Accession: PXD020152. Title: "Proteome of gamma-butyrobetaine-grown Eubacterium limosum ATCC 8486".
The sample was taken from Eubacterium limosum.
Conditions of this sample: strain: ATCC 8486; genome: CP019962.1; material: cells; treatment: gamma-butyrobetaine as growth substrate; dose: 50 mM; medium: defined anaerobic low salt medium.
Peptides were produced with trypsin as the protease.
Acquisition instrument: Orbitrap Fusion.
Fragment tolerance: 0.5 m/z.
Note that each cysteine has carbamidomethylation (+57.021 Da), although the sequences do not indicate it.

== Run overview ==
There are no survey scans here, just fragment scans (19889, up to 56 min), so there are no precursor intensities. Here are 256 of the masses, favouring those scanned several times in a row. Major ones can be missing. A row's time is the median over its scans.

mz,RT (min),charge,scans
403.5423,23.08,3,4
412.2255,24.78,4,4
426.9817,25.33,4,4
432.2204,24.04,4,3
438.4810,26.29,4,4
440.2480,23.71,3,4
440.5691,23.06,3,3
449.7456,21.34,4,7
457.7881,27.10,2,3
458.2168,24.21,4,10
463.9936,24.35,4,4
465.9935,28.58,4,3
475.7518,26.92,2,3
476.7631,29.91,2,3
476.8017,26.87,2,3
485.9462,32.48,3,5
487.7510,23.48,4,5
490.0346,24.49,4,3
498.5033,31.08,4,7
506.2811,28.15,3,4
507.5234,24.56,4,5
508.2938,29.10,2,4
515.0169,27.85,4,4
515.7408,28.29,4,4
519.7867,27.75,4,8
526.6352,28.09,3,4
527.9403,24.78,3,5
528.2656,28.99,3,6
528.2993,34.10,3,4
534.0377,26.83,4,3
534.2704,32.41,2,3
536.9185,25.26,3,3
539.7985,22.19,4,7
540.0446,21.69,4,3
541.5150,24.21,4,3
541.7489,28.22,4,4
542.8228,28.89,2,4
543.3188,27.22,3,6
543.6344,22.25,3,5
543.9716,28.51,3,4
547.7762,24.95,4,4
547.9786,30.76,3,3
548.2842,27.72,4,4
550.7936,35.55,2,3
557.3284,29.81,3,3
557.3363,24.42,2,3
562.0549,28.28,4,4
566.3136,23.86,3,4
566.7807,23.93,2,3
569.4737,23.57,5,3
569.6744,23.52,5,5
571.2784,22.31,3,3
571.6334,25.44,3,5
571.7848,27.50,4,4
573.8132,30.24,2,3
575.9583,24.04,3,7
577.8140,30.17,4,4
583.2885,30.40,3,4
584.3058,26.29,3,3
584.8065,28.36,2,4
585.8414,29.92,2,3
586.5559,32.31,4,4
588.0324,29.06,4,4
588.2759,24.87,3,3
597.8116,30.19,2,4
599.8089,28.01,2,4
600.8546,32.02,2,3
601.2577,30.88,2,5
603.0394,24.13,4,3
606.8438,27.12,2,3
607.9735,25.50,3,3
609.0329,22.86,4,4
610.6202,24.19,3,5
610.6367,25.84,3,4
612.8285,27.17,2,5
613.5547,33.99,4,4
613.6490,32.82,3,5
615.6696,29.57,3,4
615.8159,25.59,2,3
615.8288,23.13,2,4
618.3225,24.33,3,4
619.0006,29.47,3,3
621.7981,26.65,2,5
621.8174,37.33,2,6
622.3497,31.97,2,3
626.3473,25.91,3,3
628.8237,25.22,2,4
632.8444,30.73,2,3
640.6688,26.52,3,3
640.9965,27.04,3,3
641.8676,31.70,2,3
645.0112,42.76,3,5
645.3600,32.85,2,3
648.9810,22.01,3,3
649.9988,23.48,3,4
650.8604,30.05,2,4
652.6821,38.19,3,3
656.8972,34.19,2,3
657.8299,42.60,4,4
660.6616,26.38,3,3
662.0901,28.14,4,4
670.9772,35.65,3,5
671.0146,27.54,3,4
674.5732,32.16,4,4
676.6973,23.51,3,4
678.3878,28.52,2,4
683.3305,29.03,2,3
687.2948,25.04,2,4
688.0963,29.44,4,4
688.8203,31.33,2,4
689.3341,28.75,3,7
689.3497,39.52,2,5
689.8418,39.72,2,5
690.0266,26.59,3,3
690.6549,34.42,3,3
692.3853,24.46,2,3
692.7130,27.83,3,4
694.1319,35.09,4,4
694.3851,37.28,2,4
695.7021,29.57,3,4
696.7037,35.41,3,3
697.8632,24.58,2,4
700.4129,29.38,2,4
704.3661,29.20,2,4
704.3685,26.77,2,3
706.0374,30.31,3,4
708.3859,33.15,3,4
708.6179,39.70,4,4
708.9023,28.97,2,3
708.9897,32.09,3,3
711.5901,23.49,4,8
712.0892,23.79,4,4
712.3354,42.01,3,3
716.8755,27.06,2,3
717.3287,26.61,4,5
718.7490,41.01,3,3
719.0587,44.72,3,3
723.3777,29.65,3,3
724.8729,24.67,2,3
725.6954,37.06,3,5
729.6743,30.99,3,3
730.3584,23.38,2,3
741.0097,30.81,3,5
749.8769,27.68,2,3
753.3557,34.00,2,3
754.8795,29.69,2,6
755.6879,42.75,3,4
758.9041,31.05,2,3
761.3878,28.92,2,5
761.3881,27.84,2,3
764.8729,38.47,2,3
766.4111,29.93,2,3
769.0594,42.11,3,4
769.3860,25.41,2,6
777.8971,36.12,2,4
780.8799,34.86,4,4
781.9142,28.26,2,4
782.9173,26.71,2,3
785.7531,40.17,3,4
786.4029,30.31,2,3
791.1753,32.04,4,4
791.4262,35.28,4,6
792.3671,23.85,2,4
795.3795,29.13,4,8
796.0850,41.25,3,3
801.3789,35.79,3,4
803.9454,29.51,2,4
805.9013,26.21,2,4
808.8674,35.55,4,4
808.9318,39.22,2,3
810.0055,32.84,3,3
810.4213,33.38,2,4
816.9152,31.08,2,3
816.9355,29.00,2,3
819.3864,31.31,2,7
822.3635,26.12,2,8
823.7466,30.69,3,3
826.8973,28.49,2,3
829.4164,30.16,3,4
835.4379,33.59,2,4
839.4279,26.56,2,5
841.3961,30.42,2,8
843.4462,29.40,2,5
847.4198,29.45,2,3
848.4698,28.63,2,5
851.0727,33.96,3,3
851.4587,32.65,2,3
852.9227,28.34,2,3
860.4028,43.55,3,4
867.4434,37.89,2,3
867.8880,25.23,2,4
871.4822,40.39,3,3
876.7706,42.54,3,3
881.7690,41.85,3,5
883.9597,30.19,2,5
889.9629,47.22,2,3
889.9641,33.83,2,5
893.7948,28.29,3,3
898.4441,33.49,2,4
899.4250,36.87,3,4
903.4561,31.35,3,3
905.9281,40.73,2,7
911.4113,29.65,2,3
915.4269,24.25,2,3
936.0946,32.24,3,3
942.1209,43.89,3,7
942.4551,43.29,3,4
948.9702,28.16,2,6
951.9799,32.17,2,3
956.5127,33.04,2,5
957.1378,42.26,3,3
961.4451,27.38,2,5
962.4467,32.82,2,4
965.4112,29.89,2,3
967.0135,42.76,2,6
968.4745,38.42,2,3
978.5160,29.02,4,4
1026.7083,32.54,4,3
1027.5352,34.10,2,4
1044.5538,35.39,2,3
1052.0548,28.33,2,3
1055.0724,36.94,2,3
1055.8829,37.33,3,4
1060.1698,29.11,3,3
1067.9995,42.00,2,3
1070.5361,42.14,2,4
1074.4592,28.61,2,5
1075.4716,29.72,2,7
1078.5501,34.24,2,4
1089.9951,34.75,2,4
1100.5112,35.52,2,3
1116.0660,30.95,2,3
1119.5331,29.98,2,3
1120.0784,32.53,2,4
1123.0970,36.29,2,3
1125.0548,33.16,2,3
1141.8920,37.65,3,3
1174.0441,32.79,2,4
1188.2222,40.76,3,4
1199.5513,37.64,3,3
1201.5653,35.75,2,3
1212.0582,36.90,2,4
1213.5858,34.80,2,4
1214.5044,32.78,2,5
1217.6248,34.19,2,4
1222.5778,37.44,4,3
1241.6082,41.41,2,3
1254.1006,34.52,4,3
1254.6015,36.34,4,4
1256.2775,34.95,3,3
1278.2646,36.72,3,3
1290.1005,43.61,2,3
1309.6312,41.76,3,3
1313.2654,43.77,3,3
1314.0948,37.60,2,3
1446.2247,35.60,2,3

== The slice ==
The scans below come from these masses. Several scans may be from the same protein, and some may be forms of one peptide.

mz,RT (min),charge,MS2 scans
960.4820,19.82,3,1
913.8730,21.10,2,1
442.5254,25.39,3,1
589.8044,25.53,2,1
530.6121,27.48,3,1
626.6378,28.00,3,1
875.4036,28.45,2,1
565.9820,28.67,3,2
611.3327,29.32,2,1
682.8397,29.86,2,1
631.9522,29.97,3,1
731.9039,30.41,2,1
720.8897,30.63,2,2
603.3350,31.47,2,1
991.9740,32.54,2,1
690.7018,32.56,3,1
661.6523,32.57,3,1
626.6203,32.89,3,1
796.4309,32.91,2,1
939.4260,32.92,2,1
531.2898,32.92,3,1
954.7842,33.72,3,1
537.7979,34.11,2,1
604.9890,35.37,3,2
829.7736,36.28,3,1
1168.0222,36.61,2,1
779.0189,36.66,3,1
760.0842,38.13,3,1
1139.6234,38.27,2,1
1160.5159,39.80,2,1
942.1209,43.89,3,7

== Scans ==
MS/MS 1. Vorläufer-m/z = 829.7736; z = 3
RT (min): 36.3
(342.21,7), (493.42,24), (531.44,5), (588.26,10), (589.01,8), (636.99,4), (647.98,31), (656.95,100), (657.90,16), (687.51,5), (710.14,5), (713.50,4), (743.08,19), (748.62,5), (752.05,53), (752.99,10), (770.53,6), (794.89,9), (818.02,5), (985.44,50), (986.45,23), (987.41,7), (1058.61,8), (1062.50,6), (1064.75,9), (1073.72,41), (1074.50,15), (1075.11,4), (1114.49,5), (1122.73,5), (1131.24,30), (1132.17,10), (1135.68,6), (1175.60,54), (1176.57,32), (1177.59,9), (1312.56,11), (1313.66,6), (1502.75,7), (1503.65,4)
Annotation:
b3+: 342.21
y9++: 493.42
y5+: 531.44
b10++: 588.26
b11++: 636.99
y12-H2O++: 647.98
y12++: 656.95
b12++: 687.51
y13++: 713.50
b13-H2O++: 743.08
b13++: 752.05
y9+: 985.44
y9+ M+1: 986.45
b9+: 1062.50
y19-H2O++: 1064.75
y19++: 1073.72
y10+: 1114.49
y20++: 1131.24
b20++: 1135.68
b10+: 1175.60
b10+ M+1: 1176.57
y12+: 1312.56
y12+ M+1: 1313.66
b13+: 1502.75
b13+ M+1: 1503.65
Proposed sequence: LLDPPLHEFLPTEPEDIEALAK (good, 90%)

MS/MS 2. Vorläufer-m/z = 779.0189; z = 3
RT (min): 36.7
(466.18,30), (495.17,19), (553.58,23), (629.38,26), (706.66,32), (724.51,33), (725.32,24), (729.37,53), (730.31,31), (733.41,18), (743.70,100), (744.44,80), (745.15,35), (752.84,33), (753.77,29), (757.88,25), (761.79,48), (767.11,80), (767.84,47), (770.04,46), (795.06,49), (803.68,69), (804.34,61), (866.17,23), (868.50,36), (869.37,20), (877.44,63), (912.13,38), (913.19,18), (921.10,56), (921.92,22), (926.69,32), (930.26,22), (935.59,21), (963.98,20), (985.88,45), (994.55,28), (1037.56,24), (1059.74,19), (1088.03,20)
Annotation:
y4+: 466.18
b4+: 495.17
y5+: 629.38
b6+: 729.37
y14++: 804.34
y7+: 877.44
y16++: 921.10
b16++: 935.59
b17++: 963.98
y17++: 994.55
b18++: 1037.56
Proposed sequence: AEFFSFGTNDLTQM[+15.9949]TYGFSR (good, 90%)

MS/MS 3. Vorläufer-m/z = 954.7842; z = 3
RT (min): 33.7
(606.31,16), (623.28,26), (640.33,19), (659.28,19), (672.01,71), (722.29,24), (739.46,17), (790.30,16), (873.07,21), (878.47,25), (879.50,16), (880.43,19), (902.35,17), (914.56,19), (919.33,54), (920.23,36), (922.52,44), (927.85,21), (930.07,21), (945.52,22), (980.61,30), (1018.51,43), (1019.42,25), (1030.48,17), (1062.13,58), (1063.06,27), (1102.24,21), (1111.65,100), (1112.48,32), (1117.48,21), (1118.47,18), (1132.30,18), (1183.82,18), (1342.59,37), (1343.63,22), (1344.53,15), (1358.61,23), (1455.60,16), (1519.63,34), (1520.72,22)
Annotation: no ion series assigned
Proposed sequence: unknown

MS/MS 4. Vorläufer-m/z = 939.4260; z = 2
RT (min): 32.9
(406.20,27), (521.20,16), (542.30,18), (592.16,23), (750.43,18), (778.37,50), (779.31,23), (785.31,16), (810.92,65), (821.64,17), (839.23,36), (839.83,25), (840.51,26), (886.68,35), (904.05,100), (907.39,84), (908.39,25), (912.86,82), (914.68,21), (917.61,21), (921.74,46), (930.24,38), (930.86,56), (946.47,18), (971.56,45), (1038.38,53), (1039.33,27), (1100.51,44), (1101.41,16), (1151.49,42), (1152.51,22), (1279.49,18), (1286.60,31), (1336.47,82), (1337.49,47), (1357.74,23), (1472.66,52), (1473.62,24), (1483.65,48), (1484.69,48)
Annotation:
y3+: 406.20
y4+: 521.20
b5+: 542.30
y5+: 592.16
y6+: 778.37
y6+ M+1: 779.31
y13++: 810.92
y14++: 839.23
b8+: 840.51
y7+: 907.39
y7+ M+1: 908.39
parent-H2O++: 930.86
b9+: 971.56
y8+: 1038.38
y8+ M+1: 1039.33
b10+: 1100.51
b10+ M+1: 1101.41
y9+: 1151.49
y9+ M+1: 1152.51
y10+: 1279.49
b11+: 1286.60
y11+: 1336.47
y11+ M+1: 1337.49
b12+: 1357.74
b13+: 1472.66
b13+ M+1: 1473.62
y12+: 1483.65
y12+ M+1: 1484.69
Proposed sequence: LSGHFGQLMEWADACR (firm, 99%)

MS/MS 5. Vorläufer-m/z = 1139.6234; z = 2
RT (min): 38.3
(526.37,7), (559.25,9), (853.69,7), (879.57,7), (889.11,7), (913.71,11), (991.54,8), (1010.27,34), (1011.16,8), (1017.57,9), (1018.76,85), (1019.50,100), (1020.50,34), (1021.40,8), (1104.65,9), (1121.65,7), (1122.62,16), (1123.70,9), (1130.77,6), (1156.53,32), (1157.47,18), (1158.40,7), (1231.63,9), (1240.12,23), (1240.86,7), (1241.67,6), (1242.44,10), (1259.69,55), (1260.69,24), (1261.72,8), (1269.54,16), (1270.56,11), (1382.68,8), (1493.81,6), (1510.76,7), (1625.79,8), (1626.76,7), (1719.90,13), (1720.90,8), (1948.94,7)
Annotation:
y5+: 559.25
b8-NH3+: 879.57
y16++: 913.71
b9-H2O+: 991.54
b18++: 1010.27
y18++: 1018.76
y9+: 1019.50
y9+ M+1: 1020.50
b10-H2O+: 1104.65
b10+: 1122.62
b10+ M+1: 1123.70
parent-H2O++: 1130.77
y10+: 1156.53
y10+ M+1: 1157.47
a11+: 1231.63
b11+: 1259.69
b11+ M+1: 1260.69
y11+: 1269.54
y11+ M+1: 1270.56
y12+: 1382.68
y13-NH3+: 1493.81
y13+: 1510.76
y14+: 1625.79
y14+ M+1: 1626.76
b15+: 1719.90
Proposed sequence: IEPLSLDQLLHPTFDEVALK (firm, 99%)

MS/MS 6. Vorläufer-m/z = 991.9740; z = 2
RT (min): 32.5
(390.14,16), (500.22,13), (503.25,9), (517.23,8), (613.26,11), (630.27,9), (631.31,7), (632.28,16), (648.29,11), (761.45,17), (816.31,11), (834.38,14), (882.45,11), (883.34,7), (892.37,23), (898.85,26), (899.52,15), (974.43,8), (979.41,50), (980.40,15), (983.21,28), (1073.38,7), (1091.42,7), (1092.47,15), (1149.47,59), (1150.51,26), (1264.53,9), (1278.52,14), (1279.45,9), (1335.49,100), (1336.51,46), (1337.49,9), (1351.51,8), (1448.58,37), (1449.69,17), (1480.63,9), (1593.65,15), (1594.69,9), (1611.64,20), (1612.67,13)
Annotation:
y3+: 390.14
y4+: 503.25
b5-H2O+: 517.23
b6-H2O+: 630.27
y5+: 632.28
b6+: 648.29
y6+: 761.45
b8-H2O+: 816.31
b8+: 834.38
y7+: 892.37
y16++: 898.85
y8+: 979.41
y8+ M+1: 980.40
parent-H2O++: 983.21
b11-H2O+: 1073.38
b11+: 1091.42
y9+: 1092.47
y10+: 1149.47
y10+ M+1: 1150.51
y11+: 1278.52
y11+ M+1: 1279.45
y12+: 1335.49
y12+ M+1: 1336.51
b13+: 1351.51
y13+: 1448.58
y13+ M+1: 1449.69
b14+: 1480.63
b15+: 1593.65
y14+: 1611.64
y14+ M+1: 1612.67
Proposed sequence: SVGQYLGEGLSMEEINEK (firm, 99%)

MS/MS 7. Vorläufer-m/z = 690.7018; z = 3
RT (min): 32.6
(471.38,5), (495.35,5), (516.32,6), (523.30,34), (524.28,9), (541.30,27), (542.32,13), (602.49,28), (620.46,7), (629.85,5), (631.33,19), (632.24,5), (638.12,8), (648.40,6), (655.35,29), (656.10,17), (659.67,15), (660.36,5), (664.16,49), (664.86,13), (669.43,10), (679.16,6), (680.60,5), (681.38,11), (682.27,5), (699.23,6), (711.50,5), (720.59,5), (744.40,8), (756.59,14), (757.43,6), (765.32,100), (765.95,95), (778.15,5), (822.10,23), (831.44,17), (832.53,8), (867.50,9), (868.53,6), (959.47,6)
Annotation:
y6+: 516.32
b5-H2O+: 523.30
b5+: 541.30
y12++: 602.49
y7+: 631.33
y7+ M+1: 632.24
y13++: 659.67
b12++: 664.16
b13++: 720.59
y8+: 744.40
y15-H2O++: 756.59
y15++: 765.32
y16++: 822.10
y9+: 831.44
y9+ M+1: 832.53
b8+: 867.50
b8+ M+1: 868.53
y10+: 959.47
Proposed sequence: EKGILPNDPFQSIDVGGVGK (firm, 99%)

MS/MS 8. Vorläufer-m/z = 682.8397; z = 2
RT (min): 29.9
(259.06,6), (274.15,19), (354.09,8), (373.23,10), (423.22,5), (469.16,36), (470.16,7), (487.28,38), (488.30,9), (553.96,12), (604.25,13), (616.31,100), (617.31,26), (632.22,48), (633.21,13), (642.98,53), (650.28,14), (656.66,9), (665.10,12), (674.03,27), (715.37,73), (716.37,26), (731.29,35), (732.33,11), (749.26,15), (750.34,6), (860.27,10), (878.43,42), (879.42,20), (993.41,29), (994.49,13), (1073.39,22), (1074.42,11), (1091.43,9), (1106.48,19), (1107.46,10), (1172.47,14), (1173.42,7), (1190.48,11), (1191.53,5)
Annotation:
b2+: 259.06
y2+: 274.15
b3-H2O+: 354.09
y3+: 373.23
b4-H2O+ or y4-H2O+: 469.16
y4+: 487.28
y4+ M+1: 488.30
y9++: 553.96
y5+: 616.31
y5+ M+1: 617.31
b5-H2O+: 632.22
b5-H2O+ M+1: 633.21
b5+: 650.28
parent-H2O++: 674.03
y6+: 715.37
y6+ M+1: 716.37
b6-H2O+: 731.29
b6-H2O+ M+1: 732.33
b6+: 749.26
b6+ M+1: 750.34
b7-H2O+: 860.27
y7+: 878.43
y7+ M+1: 879.42
y8+: 993.41
y8+ M+1: 994.49
b9-H2O+: 1073.39
b9+: 1091.43
y9+: 1106.48
y9+ M+1: 1107.46
b10-H2O+: 1172.47
b10+: 1190.48
b10+ M+1: 1191.53
Proposed sequence: EELDYVENVVR (firm, 99%)

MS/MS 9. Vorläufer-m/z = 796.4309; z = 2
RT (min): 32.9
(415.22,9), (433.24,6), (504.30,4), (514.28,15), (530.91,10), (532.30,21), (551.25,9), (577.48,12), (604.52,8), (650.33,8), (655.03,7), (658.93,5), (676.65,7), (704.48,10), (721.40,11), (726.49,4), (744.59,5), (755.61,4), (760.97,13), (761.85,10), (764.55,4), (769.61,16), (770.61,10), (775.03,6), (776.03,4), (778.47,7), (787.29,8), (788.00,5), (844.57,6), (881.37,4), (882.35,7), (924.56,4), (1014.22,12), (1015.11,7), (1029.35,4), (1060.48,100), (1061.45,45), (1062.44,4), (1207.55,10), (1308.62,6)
Annotation:
a5+: 504.30
b5-H2O+: 514.28
y9++: 530.91
b5+: 532.30
y4+: 551.25
y10++: 604.52
y5+: 650.33
y11++: 655.03
y12++: 704.48
y6+: 721.40
parent-H2O++: 787.29
b9-H2O+: 924.56
y9+: 1060.48
y9+ M+1: 1061.45
y10+: 1207.55
y11+: 1308.62
Proposed sequence: LAVTFPEIAVM[+15.9949]QTR (firm, 99%)

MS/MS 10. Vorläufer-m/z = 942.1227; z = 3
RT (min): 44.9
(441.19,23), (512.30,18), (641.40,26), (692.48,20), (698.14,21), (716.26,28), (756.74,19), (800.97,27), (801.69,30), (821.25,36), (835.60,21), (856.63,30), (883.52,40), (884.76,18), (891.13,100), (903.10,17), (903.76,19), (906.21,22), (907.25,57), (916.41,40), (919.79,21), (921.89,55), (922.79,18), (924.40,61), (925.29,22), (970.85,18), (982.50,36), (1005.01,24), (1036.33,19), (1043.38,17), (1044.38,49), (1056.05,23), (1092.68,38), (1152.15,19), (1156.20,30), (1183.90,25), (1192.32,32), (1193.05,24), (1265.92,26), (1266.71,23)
Annotation: no ion series assigned
Proposed sequence: unknown

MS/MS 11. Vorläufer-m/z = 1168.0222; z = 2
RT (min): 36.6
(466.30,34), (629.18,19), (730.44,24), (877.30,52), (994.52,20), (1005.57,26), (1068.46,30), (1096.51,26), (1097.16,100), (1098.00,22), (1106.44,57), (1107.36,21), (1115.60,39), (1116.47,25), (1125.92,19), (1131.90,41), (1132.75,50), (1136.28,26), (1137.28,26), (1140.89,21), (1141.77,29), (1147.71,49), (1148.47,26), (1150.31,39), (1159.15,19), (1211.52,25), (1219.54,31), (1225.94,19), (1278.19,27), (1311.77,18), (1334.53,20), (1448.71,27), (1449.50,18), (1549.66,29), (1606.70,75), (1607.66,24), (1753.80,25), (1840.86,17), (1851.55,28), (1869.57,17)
Same neutral mass as scan 2, at another charge and at about the same time. Shared peaks include that scan's y4+, y5+, y7+ and y17++.
Annotation:
y4+: 466.30
y5+: 629.18
y6+: 730.44
y7+: 877.30
y17++: 994.52
y8+: 1005.57
y18++: 1068.46
y9+: 1106.44
y9+ M+1: 1107.36
b10+: 1116.47
y19++: 1132.75
parent-H2O++: 1159.15
b11-H2O+: 1211.52
y10+: 1219.54
y11+: 1334.53
y12+: 1448.71
y13+: 1549.66
y14+: 1606.70
y14+ M+1: 1607.66
y15+: 1753.80
y16+: 1840.86
Proposed sequence: AEFFSFGTNDLTQM[+15.9949]TYGFSR (firm, 99%)

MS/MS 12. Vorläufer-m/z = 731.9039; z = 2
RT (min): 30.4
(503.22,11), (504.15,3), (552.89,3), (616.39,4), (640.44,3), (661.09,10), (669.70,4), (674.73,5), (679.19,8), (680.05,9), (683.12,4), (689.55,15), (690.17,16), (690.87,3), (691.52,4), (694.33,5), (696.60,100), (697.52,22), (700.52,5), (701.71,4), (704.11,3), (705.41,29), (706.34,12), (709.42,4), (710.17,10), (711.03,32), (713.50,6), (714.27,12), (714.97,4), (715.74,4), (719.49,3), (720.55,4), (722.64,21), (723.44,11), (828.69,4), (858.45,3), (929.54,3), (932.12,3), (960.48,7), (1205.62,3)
Annotation:
y4+: 503.22
y4+ M+1: 504.15
y5+: 616.39
parent-H2O++: 722.64
y7+: 858.45
y8+: 929.54
b8+: 960.48
y10+: 1205.62
Proposed sequence: EKYLAELLPMQK (good, 90%)

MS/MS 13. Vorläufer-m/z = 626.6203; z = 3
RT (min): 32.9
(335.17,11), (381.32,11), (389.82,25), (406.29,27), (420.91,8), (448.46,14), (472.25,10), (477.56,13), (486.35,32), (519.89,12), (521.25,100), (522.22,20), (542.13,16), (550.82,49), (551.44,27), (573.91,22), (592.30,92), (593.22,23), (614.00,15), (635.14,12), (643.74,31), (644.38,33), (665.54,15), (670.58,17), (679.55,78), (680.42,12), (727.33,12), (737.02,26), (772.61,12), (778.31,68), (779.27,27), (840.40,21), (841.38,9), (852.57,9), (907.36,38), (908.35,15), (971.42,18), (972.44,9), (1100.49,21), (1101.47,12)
Same neutral mass as scan 4, in a different charge state and at about the same time. The peaks in common include that scan's b8+, b9+, b10+, y3+, y4+, y5+, y6+ and y7+.
Annotation:
y2+: 335.17
y6++: 389.82
y3+: 406.29
b8++: 420.91
b9++: 486.35
y8++: 519.89
y4+: 521.25
y4+ M+1: 522.22
b10++: 550.82
y5+: 592.30
y5+ M+1: 593.22
b11++: 643.74
b12++: 679.55
b7+: 727.33
b13++: 737.02
b14++: 772.61
y6+: 778.31
y6+ M+1: 779.27
b8+: 840.40
b8+ M+1: 841.38
b15++: 852.57
y7+: 907.36
y7+ M+1: 908.35
b9+: 971.42
b9+ M+1: 972.44
b10+: 1100.49
b10+ M+1: 1101.47
Proposed sequence: LSGHFGQLMEWADACR (firm, 99%)

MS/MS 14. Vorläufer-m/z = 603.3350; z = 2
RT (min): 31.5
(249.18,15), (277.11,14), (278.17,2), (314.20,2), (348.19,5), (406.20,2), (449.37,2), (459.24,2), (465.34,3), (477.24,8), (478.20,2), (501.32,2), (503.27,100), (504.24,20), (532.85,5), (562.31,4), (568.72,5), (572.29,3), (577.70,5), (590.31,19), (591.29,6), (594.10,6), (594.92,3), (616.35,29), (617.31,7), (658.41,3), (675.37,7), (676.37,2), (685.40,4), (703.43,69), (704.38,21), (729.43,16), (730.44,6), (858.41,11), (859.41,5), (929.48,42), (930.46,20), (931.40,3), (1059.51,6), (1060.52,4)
Compared with scan 12, the neutral mass is about 257.14 Da lighter. Recurring here: that scan's y4+, y5+, y7+ and y8+. Shifted by that mass: that scan's b8+ to 703.43 (b6+ here).
Annotation:
a2+: 249.18
b2+: 277.11
b3+: 348.19
y3+: 406.20
a4+: 449.37
b4-H2O+: 459.24
y8++: 465.34
b4+: 477.24
b4+ M+1: 478.20
y4+: 503.27
y4+ M+1: 504.24
a5+: 562.31
b5-H2O+: 572.29
b5+: 590.31
b5+ M+1: 591.29
y5+: 616.35
y5+ M+1: 617.31
a6+: 675.37
b6-H2O+: 685.40
b6+: 703.43
b6+ M+1: 704.38
y6+: 729.43
y6+ M+1: 730.44
y7+: 858.41
y7+ M+1: 859.41
y8+: 929.48
y8+ M+1: 930.46
b9+: 1059.51
b9+ M+1: 1060.52
Proposed sequence: YLAELLPMQK (firm, 99%)

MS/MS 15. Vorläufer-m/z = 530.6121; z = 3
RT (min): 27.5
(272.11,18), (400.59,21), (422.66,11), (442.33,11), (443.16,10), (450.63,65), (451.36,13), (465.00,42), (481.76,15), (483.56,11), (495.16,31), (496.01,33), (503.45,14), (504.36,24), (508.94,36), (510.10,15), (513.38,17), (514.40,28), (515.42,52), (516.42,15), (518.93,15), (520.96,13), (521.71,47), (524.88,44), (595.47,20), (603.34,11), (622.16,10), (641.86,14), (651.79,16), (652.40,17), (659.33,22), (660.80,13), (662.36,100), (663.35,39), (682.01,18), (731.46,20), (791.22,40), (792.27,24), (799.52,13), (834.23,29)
Annotation:
y6++: 400.59
b7++: 465.00
y7++: 481.76
b4+: 514.40
y4+: 515.42
y4+ M+1: 516.42
parent-H2O+++: 524.88
b9++: 595.47
b10++ or y10-H2O++: 651.79
y10++: 660.80
y5+: 662.36
y5+ M+1: 663.35
b6+: 791.22
b6+ M+1: 792.27
y6+: 799.52
Proposed sequence: LREDNYHFNLLR (firm, 99%)

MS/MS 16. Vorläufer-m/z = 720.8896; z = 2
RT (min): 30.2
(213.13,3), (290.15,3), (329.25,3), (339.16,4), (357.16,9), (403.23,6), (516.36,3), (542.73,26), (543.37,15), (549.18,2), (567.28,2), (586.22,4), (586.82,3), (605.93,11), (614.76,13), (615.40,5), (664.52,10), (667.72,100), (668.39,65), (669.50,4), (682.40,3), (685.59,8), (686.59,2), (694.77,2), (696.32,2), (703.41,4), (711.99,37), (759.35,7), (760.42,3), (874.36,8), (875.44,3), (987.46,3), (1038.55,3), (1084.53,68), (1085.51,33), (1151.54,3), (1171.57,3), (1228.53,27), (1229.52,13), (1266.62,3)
Annotation:
b2+: 213.13
y2+: 290.15
a4+: 329.25
b4-H2O+: 339.16
b4+: 357.16
y3+: 403.23
y4+: 516.36
y9++: 542.73
b6+: 567.28
y10++: 586.22
y11-H2O++: 605.93
y11++: 614.76
y12++: 664.52
b7+: 682.40
parent-H2O++: 711.99
y6+: 759.35
y6+ M+1: 760.42
y7+: 874.36
y7+ M+1: 875.44
y8+: 987.46
b10+: 1038.55
y9+: 1084.53
y9+ M+1: 1085.51
b11+: 1151.54
y10+: 1171.57
y11+: 1228.53
y11+ M+1: 1229.52
b12+: 1266.62
Proposed sequence: LVGSPLDNEIIDR (firm, 99%)

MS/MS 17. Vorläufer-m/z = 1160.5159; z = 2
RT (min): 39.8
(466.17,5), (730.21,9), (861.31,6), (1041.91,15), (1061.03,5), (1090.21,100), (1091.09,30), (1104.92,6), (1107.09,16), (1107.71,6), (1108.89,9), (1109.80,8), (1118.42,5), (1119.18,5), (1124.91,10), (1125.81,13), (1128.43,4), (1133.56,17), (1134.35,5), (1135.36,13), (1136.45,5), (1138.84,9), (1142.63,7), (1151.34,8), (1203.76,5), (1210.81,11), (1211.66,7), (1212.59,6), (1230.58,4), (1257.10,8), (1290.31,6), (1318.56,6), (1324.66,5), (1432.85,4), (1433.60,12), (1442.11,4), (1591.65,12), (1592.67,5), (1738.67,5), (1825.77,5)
Compared with scan 11, this peptide measures about 15.01 Da lighter. The peaks in common include that scan's y4+ and y6+. Shifted by that mass, divided by the ion's charge: that scan's y12+ to 1433.60, y14+ to 1591.65, y15+ to 1738.67, y16+ to 1825.77, y19++ to 1124.91.
Annotation:
y4+: 466.17
y6+: 730.21
y7+: 861.31
y9+: 1090.21
y9+ M+1: 1091.09
y19++: 1124.91
parent-H2O++: 1151.34
b11+: 1230.58
y11+: 1318.56
y12+: 1433.60
y14+: 1591.65
y14+ M+1: 1592.67
y15+: 1738.67
y16+: 1825.77
Proposed sequence: AEFFSFGTN[+0.9840]DLTQMTYGFSR (good, 95%)

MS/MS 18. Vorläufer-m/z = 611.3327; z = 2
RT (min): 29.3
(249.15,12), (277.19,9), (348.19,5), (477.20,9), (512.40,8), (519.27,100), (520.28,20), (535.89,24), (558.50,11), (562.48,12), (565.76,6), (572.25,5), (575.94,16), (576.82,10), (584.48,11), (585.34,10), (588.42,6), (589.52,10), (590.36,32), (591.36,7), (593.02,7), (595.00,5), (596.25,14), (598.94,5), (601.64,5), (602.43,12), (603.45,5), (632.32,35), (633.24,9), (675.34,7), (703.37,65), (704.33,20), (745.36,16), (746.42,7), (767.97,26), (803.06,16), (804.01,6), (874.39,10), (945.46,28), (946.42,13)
Against scan 14, this peptide measures about 16.00 Da heavier. The peaks in common include that scan's b2+, b3+, b4+, b5+ and b6+. Moved by the same mass: scan 14's y4+ to 519.27, y5+ to 632.32, y6+ to 745.36, y7+ to 874.39, y8+ to 945.46.
Annotation:
a2+: 249.15
b2+: 277.19
b3+: 348.19
b4+: 477.20
y4+: 519.27
y4+ M+1: 520.28
b5-H2O+: 572.25
b5+: 590.36
b5+ M+1: 591.36
parent-H2O++: 602.43
y5+: 632.32
y5+ M+1: 633.24
a6+: 675.34
b6+: 703.37
b6+ M+1: 704.33
y6+: 745.36
y6+ M+1: 746.42
y7+: 874.39
y8+: 945.46
y8+ M+1: 946.42
Proposed sequence: YLAELLPM[+15.9949]QK (firm, 99%)

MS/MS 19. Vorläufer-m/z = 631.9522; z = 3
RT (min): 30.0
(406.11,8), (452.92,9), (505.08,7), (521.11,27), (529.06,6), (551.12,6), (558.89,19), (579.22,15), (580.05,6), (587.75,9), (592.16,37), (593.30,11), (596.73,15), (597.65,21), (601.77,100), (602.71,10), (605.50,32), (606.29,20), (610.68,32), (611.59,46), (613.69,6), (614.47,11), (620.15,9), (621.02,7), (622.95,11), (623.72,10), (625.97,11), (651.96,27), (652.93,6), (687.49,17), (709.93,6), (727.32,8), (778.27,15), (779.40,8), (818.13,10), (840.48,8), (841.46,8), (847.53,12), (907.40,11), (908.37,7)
Relative to scan 13, the neutral mass is about 16.00 Da heavier. The peaks in common include scan 13's b7+, b8+, y3+, y4+, y5+, y6+ and y7+. Shifted by that mass, divided by the ion's charge: scan 13's b10++ to 558.89, b11++ to 651.96, b12++ to 687.49.
Annotation:
y3+: 406.11
y4+: 521.11
b10++: 558.89
y5+: 592.16
y5+ M+1: 593.30
parent-H2O+++: 625.97
b11++: 651.96
b12++: 687.49
b7+: 727.32
y6+: 778.27
y6+ M+1: 779.40
b8+: 840.48
y14++: 847.53
y7+: 907.40
y7+ M+1: 908.37
Proposed sequence: LSGHFGQLM[+15.9949]EWADACR (firm, 99%)

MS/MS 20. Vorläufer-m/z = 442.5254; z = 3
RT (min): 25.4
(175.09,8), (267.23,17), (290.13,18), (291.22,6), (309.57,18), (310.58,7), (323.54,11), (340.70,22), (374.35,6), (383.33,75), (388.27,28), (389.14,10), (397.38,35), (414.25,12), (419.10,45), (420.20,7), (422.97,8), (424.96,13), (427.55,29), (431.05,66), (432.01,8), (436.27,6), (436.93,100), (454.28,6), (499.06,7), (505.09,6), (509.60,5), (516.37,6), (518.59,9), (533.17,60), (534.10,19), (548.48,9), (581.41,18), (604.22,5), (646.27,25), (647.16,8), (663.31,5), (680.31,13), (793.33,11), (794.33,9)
Annotation:
y1+: 175.09
y4++: 267.23
y2+: 290.13
b5++: 323.54
y5++: 340.70
b6-H2O++: 388.27
b6++: 397.38
y6++: 414.25
y3+: 419.10
y3+ M+1: 420.20
b7++: 454.28
b4+: 499.06
b8++: 518.59
y4+: 533.17
y4+ M+1: 534.10
y8++: 548.48
b5+: 646.27
b5+ M+1: 647.16
y5-NH3+: 663.31
y5+: 680.31
b6+: 793.33
Proposed sequence: TEHMFFNEDR (firm, 99%)

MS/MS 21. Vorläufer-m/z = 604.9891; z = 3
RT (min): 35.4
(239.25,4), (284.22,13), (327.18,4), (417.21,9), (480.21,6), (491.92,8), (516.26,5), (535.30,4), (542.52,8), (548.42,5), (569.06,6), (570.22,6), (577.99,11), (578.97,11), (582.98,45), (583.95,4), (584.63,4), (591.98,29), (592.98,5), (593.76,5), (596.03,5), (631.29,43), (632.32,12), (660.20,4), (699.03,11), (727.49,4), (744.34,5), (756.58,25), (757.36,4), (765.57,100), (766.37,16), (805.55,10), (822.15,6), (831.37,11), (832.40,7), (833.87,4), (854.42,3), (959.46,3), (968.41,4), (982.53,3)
Against scan 7, this peptide measures about 257.14 Da lighter. The peaks in common include scan 7's y6+, y7+, y8+, y9+, y10+, y15++ and y16++. Shifted by that mass, divided by the ion's charge: that scan's b5+ to 284.22 (b3+ here), b12++ to 535.30 (b10++ here), b13++ to 591.98 (b11++ here).
Annotation:
b3+: 284.22
y5+: 417.21
y10++: 480.21
b9++: 491.92
y6+: 516.26
b10++: 535.30
b11-H2O++: 582.98
b11++: 591.98
y7+: 631.29
y7+ M+1: 632.32
b13++: 699.03
y8+: 744.34
y15++: 765.57
b16++: 805.55
y16++: 822.15
y9+: 831.37
y9+ M+1: 832.40
b17++: 833.87
b8+: 854.42
y10+: 959.46
b9+: 982.53
Proposed sequence: GILPNDPFQSIDVGGVGK (firm, 99%)

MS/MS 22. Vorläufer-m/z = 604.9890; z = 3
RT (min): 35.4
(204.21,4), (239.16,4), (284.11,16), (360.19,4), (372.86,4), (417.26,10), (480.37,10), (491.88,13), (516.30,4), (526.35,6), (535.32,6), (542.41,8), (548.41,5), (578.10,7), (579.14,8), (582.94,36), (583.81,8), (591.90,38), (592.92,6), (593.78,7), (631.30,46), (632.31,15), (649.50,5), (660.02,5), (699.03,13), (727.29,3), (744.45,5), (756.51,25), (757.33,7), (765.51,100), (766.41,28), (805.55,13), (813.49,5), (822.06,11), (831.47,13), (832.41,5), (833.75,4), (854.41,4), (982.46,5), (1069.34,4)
Same precursor as scan 21 and at about the same time. Recurring here: that scan's y5+, y6+, y7+, y8+, y9+, y10++, y15++ and y16++.
Annotation:
y2+: 204.21
b3+: 284.11
y4+: 360.19
y8++: 372.86
y5+: 417.26
y10++: 480.37
b9++: 491.88
y6+: 516.30
b10-H2O++: 526.35
b10++: 535.32
b11-H2O++: 582.94
b11++: 591.90
y7+: 631.30
y7+ M+1: 632.31
b12++: 649.50
y13++: 660.02
b13++: 699.03
y8+: 744.45
y15++: 765.51
b16++: 805.55
y16++: 822.06
y9+: 831.47
y9+ M+1: 832.41
b8+: 854.41
b9+: 982.46
b10+: 1069.34
Proposed sequence: GILPNDPFQSIDVGGVGK (firm, 99%)

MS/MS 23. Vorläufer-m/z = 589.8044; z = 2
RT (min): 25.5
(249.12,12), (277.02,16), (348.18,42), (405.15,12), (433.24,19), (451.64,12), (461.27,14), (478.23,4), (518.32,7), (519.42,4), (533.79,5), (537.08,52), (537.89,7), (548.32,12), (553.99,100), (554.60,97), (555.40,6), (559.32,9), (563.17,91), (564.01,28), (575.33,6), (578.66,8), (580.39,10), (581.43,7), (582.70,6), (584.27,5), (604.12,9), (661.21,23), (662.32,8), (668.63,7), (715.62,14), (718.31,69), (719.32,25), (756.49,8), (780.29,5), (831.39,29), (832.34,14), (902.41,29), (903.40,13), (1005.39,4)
Annotation:
a2+: 249.12
b2+: 277.02
b3+: 348.18
a4+: 433.24
y9++: 451.64
b4+: 461.27
b5+: 518.32
b6+: 575.33
y5+: 604.12
y6+: 661.21
y6+ M+1: 662.32
y7+: 718.31
y7+ M+1: 719.32
y8+: 831.39
y9+: 902.41
y9+ M+1: 903.40
Proposed sequence: IYAIGGPCTAR (firm, 99%)

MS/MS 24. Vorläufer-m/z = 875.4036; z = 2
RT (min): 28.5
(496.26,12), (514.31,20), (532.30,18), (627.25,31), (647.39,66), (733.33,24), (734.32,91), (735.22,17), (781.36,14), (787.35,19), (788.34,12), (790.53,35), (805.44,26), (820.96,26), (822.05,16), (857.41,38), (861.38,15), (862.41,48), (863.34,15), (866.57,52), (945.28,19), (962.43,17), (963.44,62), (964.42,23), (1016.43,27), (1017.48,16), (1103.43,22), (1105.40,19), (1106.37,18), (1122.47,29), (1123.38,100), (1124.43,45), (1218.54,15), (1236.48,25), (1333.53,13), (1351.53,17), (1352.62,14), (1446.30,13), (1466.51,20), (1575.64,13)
Annotation: no ion series assigned
Proposed sequence: not identified

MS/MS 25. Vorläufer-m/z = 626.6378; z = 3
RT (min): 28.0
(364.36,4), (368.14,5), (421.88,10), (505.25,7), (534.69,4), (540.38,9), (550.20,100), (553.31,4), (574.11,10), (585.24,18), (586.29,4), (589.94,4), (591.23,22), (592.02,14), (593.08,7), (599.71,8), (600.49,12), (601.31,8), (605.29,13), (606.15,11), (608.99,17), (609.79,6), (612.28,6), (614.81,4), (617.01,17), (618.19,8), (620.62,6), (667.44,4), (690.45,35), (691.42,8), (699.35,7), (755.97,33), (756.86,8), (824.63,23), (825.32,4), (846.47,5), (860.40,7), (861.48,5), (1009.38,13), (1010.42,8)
Compared with scan 20, this peptide measures about 552.34 Da heavier. Shifted by that mass, divided by the ion's charge: that scan's y5++ to 617.01 (y10++ here), y6++ to 690.45 (y11++ here), y8++ to 824.63 (y13++ here).
Annotation:
y6++: 364.36
b3+: 368.14
y7++: 421.88
y13+++: 550.20
y5-H2O+: 553.31
y10++: 617.01
y11++: 690.45
y12++: 755.97
y13++: 824.63
Proposed sequence: TEHMFFNEDRIPSVR (good, 90%)

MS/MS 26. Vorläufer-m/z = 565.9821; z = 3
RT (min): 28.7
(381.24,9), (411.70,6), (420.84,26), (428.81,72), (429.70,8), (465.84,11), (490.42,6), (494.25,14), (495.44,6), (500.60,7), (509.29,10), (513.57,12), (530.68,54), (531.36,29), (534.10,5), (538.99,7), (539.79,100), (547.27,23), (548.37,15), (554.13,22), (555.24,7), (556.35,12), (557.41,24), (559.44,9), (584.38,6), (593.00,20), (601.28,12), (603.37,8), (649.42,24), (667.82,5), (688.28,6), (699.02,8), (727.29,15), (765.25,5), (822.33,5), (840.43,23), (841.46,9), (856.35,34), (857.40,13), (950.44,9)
Annotation:
b4-H2O+: 381.24
b9-H2O++: 411.70
b9++: 420.84
y10++: 428.81
b5-H2O+: 494.25
b5-H2O+ M+1: 495.44
y12++: 513.57
y13++: 557.41
y14++: 593.00
y7+: 601.28
y15++: 649.42
y8+: 688.28
y16++: 699.02
b8+: 727.29
b9-H2O+: 822.33
b9+: 840.43
b9+ M+1: 841.46
y10+: 856.35
y10+ M+1: 857.40
Proposed sequence: EAVVLASGLPASPGAATGK (firm, 99%)

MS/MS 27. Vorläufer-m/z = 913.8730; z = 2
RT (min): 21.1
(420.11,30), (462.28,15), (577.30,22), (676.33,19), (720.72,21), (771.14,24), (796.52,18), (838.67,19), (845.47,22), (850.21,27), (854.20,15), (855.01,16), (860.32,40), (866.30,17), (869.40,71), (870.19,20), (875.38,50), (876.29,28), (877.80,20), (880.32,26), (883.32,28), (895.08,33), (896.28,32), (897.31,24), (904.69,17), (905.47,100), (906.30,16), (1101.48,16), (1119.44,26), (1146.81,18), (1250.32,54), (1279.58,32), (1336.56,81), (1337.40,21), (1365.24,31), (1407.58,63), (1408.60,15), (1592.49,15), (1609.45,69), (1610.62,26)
Annotation:
b3+: 420.11
y4+: 462.28
y5+: 577.30
y6+: 676.33
y8+: 875.38
y8+ M+1: 876.29
parent-H2O++: 904.69
y10-H2O+: 1101.48
y10+: 1119.44
b11+: 1250.32
y11+: 1279.58
y12+: 1336.56
y12+ M+1: 1337.40
b12+: 1365.24
y13+: 1407.58
y13+ M+1: 1408.60
b14-NH3+: 1592.49
b14+: 1609.45
b14+ M+1: 1610.62
Proposed sequence: CCVAGCEDAKVDEDAK (firm, 99%)

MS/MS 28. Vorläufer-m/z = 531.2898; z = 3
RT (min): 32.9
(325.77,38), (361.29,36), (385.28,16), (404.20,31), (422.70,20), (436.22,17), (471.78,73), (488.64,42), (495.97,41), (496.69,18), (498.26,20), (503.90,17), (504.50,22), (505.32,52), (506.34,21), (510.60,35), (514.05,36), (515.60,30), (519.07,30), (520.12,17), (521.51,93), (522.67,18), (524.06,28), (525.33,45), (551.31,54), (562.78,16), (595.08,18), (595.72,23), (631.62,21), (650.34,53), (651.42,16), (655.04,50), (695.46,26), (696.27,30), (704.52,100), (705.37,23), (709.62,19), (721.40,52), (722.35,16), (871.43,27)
The same neutral mass as scan 9, in a different charge state and at about the same time. Recurring here: that scan's y4+, y5+, y6+, y11++ and y12++.
Annotation:
y5++: 325.77
y6++: 361.29
b4+: 385.28
y3+: 404.20
b8++: 436.22
b9++: 471.78
b10++: 521.51
parent-H2O+++: 525.33
y4+: 551.31
b11++: 595.08
y5+: 650.34
y5+ M+1: 651.42
y11++: 655.04
y12-H2O++: 695.46
y12++: 704.52
b13++: 709.62
y6+: 721.40
y6+ M+1: 722.35
b8+: 871.43
Proposed sequence: LAVTFPEIAVM[+15.9949]QTR (firm, 99%)

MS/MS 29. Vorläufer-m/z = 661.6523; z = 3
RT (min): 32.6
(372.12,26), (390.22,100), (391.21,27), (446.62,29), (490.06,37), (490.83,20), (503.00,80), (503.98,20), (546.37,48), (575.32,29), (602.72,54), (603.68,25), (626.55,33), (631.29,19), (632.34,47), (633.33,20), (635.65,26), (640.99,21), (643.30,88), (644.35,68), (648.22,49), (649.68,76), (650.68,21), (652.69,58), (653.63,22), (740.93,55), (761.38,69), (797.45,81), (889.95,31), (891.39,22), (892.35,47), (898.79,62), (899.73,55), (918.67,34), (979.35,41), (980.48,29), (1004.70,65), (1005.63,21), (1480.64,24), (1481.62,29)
The same neutral mass as scan 6, at another charge and at about the same time. Recurring here: scan 6's b6+, b14+, y3+, y5+, y6+, y7+, y8+ and y16++.
Annotation:
b4+: 372.12
y3+: 390.22
y3+ M+1: 391.21
b9++ or y7++: 446.62
b10++: 503.00
b11++: 546.37
y10++: 575.32
b12-H2O++: 602.72
b6-NH3+ or y11-NH3++: 631.29
y5+: 632.34
y5+ M+1: 633.33
b6+: 648.22
b14++: 740.93
y6+: 761.38
b15++: 797.45
b9+: 891.39
y7+: 892.35
y16++: 898.79
b17++: 918.67
y8+: 979.35
y8+ M+1: 980.48
b14+: 1480.64
Proposed sequence: SVGQYLGEGLSMEEINEK (firm, 99%)

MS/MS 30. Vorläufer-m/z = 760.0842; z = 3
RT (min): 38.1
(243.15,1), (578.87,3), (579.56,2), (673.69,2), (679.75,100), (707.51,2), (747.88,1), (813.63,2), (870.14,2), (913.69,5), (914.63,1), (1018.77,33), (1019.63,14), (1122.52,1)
The same neutral mass as scan 5, at another charge and at about the same time. Recurring here: that scan's b10+, y16++ and y18++.
Annotation:
b2+: 243.15
y10++: 578.87
y18+++: 679.75
y16++: 913.69
y18++: 1018.77
b10+: 1122.52
Proposed sequence: IEPLSLDQLLHPTFDEVALK (good, 90%)

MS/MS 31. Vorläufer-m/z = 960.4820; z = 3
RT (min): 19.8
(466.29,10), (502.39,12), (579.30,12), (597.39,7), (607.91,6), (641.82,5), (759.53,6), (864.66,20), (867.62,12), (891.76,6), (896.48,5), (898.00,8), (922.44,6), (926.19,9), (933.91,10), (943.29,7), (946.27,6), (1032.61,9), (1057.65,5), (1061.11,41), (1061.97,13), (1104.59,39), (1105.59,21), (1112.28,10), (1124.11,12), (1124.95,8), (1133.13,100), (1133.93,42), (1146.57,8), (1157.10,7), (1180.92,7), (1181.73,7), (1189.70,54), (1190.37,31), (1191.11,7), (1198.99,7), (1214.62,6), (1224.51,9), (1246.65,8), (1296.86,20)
Annotation:
b5+: 502.39
y5-H2O+: 579.30
y10++: 607.91
b8+: 759.53
y15++: 867.62
y25+++: 898.00
y18++: 1032.61
b11-H2O+: 1057.65
y19++: 1061.11
y20++: 1104.59
y21-H2O++: 1124.11
y21++: 1133.13
b12+: 1146.57
y22++: 1189.70
y10+: 1214.62
y24++: 1296.86
Proposed sequence: STVTLIGSGQMASALTFPLYEN[+0.9840]GHEVR (fair, 80%) / other (speculative, 20%)

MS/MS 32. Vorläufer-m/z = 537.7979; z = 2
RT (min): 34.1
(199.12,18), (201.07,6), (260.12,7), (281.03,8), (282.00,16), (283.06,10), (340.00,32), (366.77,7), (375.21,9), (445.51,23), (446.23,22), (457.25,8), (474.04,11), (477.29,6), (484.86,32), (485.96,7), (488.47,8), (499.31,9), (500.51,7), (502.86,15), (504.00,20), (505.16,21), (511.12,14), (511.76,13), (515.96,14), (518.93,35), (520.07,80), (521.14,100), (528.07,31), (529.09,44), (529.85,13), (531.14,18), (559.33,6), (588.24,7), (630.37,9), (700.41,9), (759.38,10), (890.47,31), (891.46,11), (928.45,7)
Annotation:
y3+: 375.21
y8++: 446.23
y4+: 488.47
parent-H2O++: 529.09
y6+: 630.37
b7+: 700.41
y7+: 759.38
y8+: 890.47
y8+ M+1: 891.46
b9+: 928.45
Proposed sequence: AIMEAAIEVK (firm, 99%)

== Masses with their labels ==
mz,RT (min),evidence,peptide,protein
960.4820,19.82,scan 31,STVTLIGSGQMASALTFPLYEN[+0.9840]GHEVR (uncertain),"Glycerol-3-phosphate dehydrogenase (A0AAC9QVA1), if the peptide is right"
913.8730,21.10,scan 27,CCVAGCEDAKVDEDAK,"Pyruvate, phosphate dikinase (A0AAC9QWD3)"
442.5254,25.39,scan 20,TEHMFFNEDR,"Pyruvate, phosphate dikinase (A0AAC9QWD3)"
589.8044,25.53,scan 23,IYAIGGPCTAR,Glycerol-3-phosphate dehydrogenase (A0AAC9QVA1)
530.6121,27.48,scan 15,LREDNYHFNLLR,Glycerol-3-phosphate dehydrogenase (A0AAC9QVA1)
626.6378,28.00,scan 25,TEHMFFNEDRIPSVR,"Pyruvate, phosphate dikinase (A0AAC9QWD3)"
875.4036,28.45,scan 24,unassigned,-
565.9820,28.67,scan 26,EAVVLASGLPASPGAATGK,"Pyruvate, phosphate dikinase (A0AAC9QWD3)"
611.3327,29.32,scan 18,YLAELLPM[+15.9949]QK,"Pyruvate, phosphate dikinase (A0AAC9QWD3)"
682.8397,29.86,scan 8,EELDYVENVVR,"Pyruvate, phosphate dikinase (A0AAC9QWD3)"
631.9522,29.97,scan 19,LSGHFGQLM[+15.9949]EWADACR,"Pyruvate, phosphate dikinase (A0AAC9QWD3)"
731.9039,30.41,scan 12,EKYLAELLPMQK,"Pyruvate, phosphate dikinase (A0AAC9QWD3)"
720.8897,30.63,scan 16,LVGSPLDNEIIDR,Glycerol-3-phosphate dehydrogenase (A0AAC9QVA1)
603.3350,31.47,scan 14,YLAELLPMQK,"Pyruvate, phosphate dikinase (A0AAC9QWD3)"
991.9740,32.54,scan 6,SVGQYLGEGLSMEEINEK,Glycerol-3-phosphate dehydrogenase (A0AAC9QVA1)
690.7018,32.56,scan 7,EKGILPNDPFQSIDVGGVGK,"Pyruvate, phosphate dikinase (A0AAC9QWD3)"
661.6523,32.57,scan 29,SVGQYLGEGLSMEEINEK,Glycerol-3-phosphate dehydrogenase (A0AAC9QVA1)
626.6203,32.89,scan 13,LSGHFGQLMEWADACR,"Pyruvate, phosphate dikinase (A0AAC9QWD3)"
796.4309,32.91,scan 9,LAVTFPEIAVM[+15.9949]QTR,"Pyruvate, phosphate dikinase (A0AAC9QWD3)"
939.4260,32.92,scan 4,LSGHFGQLMEWADACR,"Pyruvate, phosphate dikinase (A0AAC9QWD3)"
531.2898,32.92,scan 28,LAVTFPEIAVM[+15.9949]QTR,"Pyruvate, phosphate dikinase (A0AAC9QWD3)"
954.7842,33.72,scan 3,unassigned,-
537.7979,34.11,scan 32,AIMEAAIEVK,"Pyruvate, phosphate dikinase (A0AAC9QWD3)"
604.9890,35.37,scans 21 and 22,GILPNDPFQSIDVGGVGK,"Pyruvate, phosphate dikinase (A0AAC9QWD3)"
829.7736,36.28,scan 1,LLDPPLHEFLPTEPEDIEALAK,"Pyruvate, phosphate dikinase (A0AAC9QWD3)"
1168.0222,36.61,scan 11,AEFFSFGTNDLTQM[+15.9949]TYGFSR,"Pyruvate, phosphate dikinase (A0AAC9QWD3)"
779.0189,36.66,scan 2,AEFFSFGTNDLTQM[+15.9949]TYGFSR,"Pyruvate, phosphate dikinase (A0AAC9QWD3)"
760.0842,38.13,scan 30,IEPLSLDQLLHPTFDEVALK,"Pyruvate, phosphate dikinase (A0AAC9QWD3)"
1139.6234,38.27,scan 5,IEPLSLDQLLHPTFDEVALK,"Pyruvate, phosphate dikinase (A0AAC9QWD3)"
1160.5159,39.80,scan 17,AEFFSFGTN[+0.9840]DLTQMTYGFSR,"Pyruvate, phosphate dikinase (A0AAC9QWD3)"
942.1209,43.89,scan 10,unassigned,-

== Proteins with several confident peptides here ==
- Scans 1, 2, 4, 5, 7, 8, 9, 11, 12, 13, 14, 17, 18, 19, 20, 21, 22, 25, 26, 27, 28, 30 and 32: 15 peptides of Pyruvate, phosphate dikinase (B2M23_15665, A0AAC9QWD3). These scans cover residues 367-405, 465-480, 516-531, 561-575, 587-598, 617-638, 668-691, 711-721, 759-778 and 790-809 of its 875 residues.
- Scans 6, 15, 16, 23 and 29: 4 peptides of Glycerol-3-phosphate dehydrogenase (B2M23_14285, A0AAC9QVA1). These scans cover residues 29-53, 137-147 and 268-285 of its 346 residues. Scan 31 may belong here too.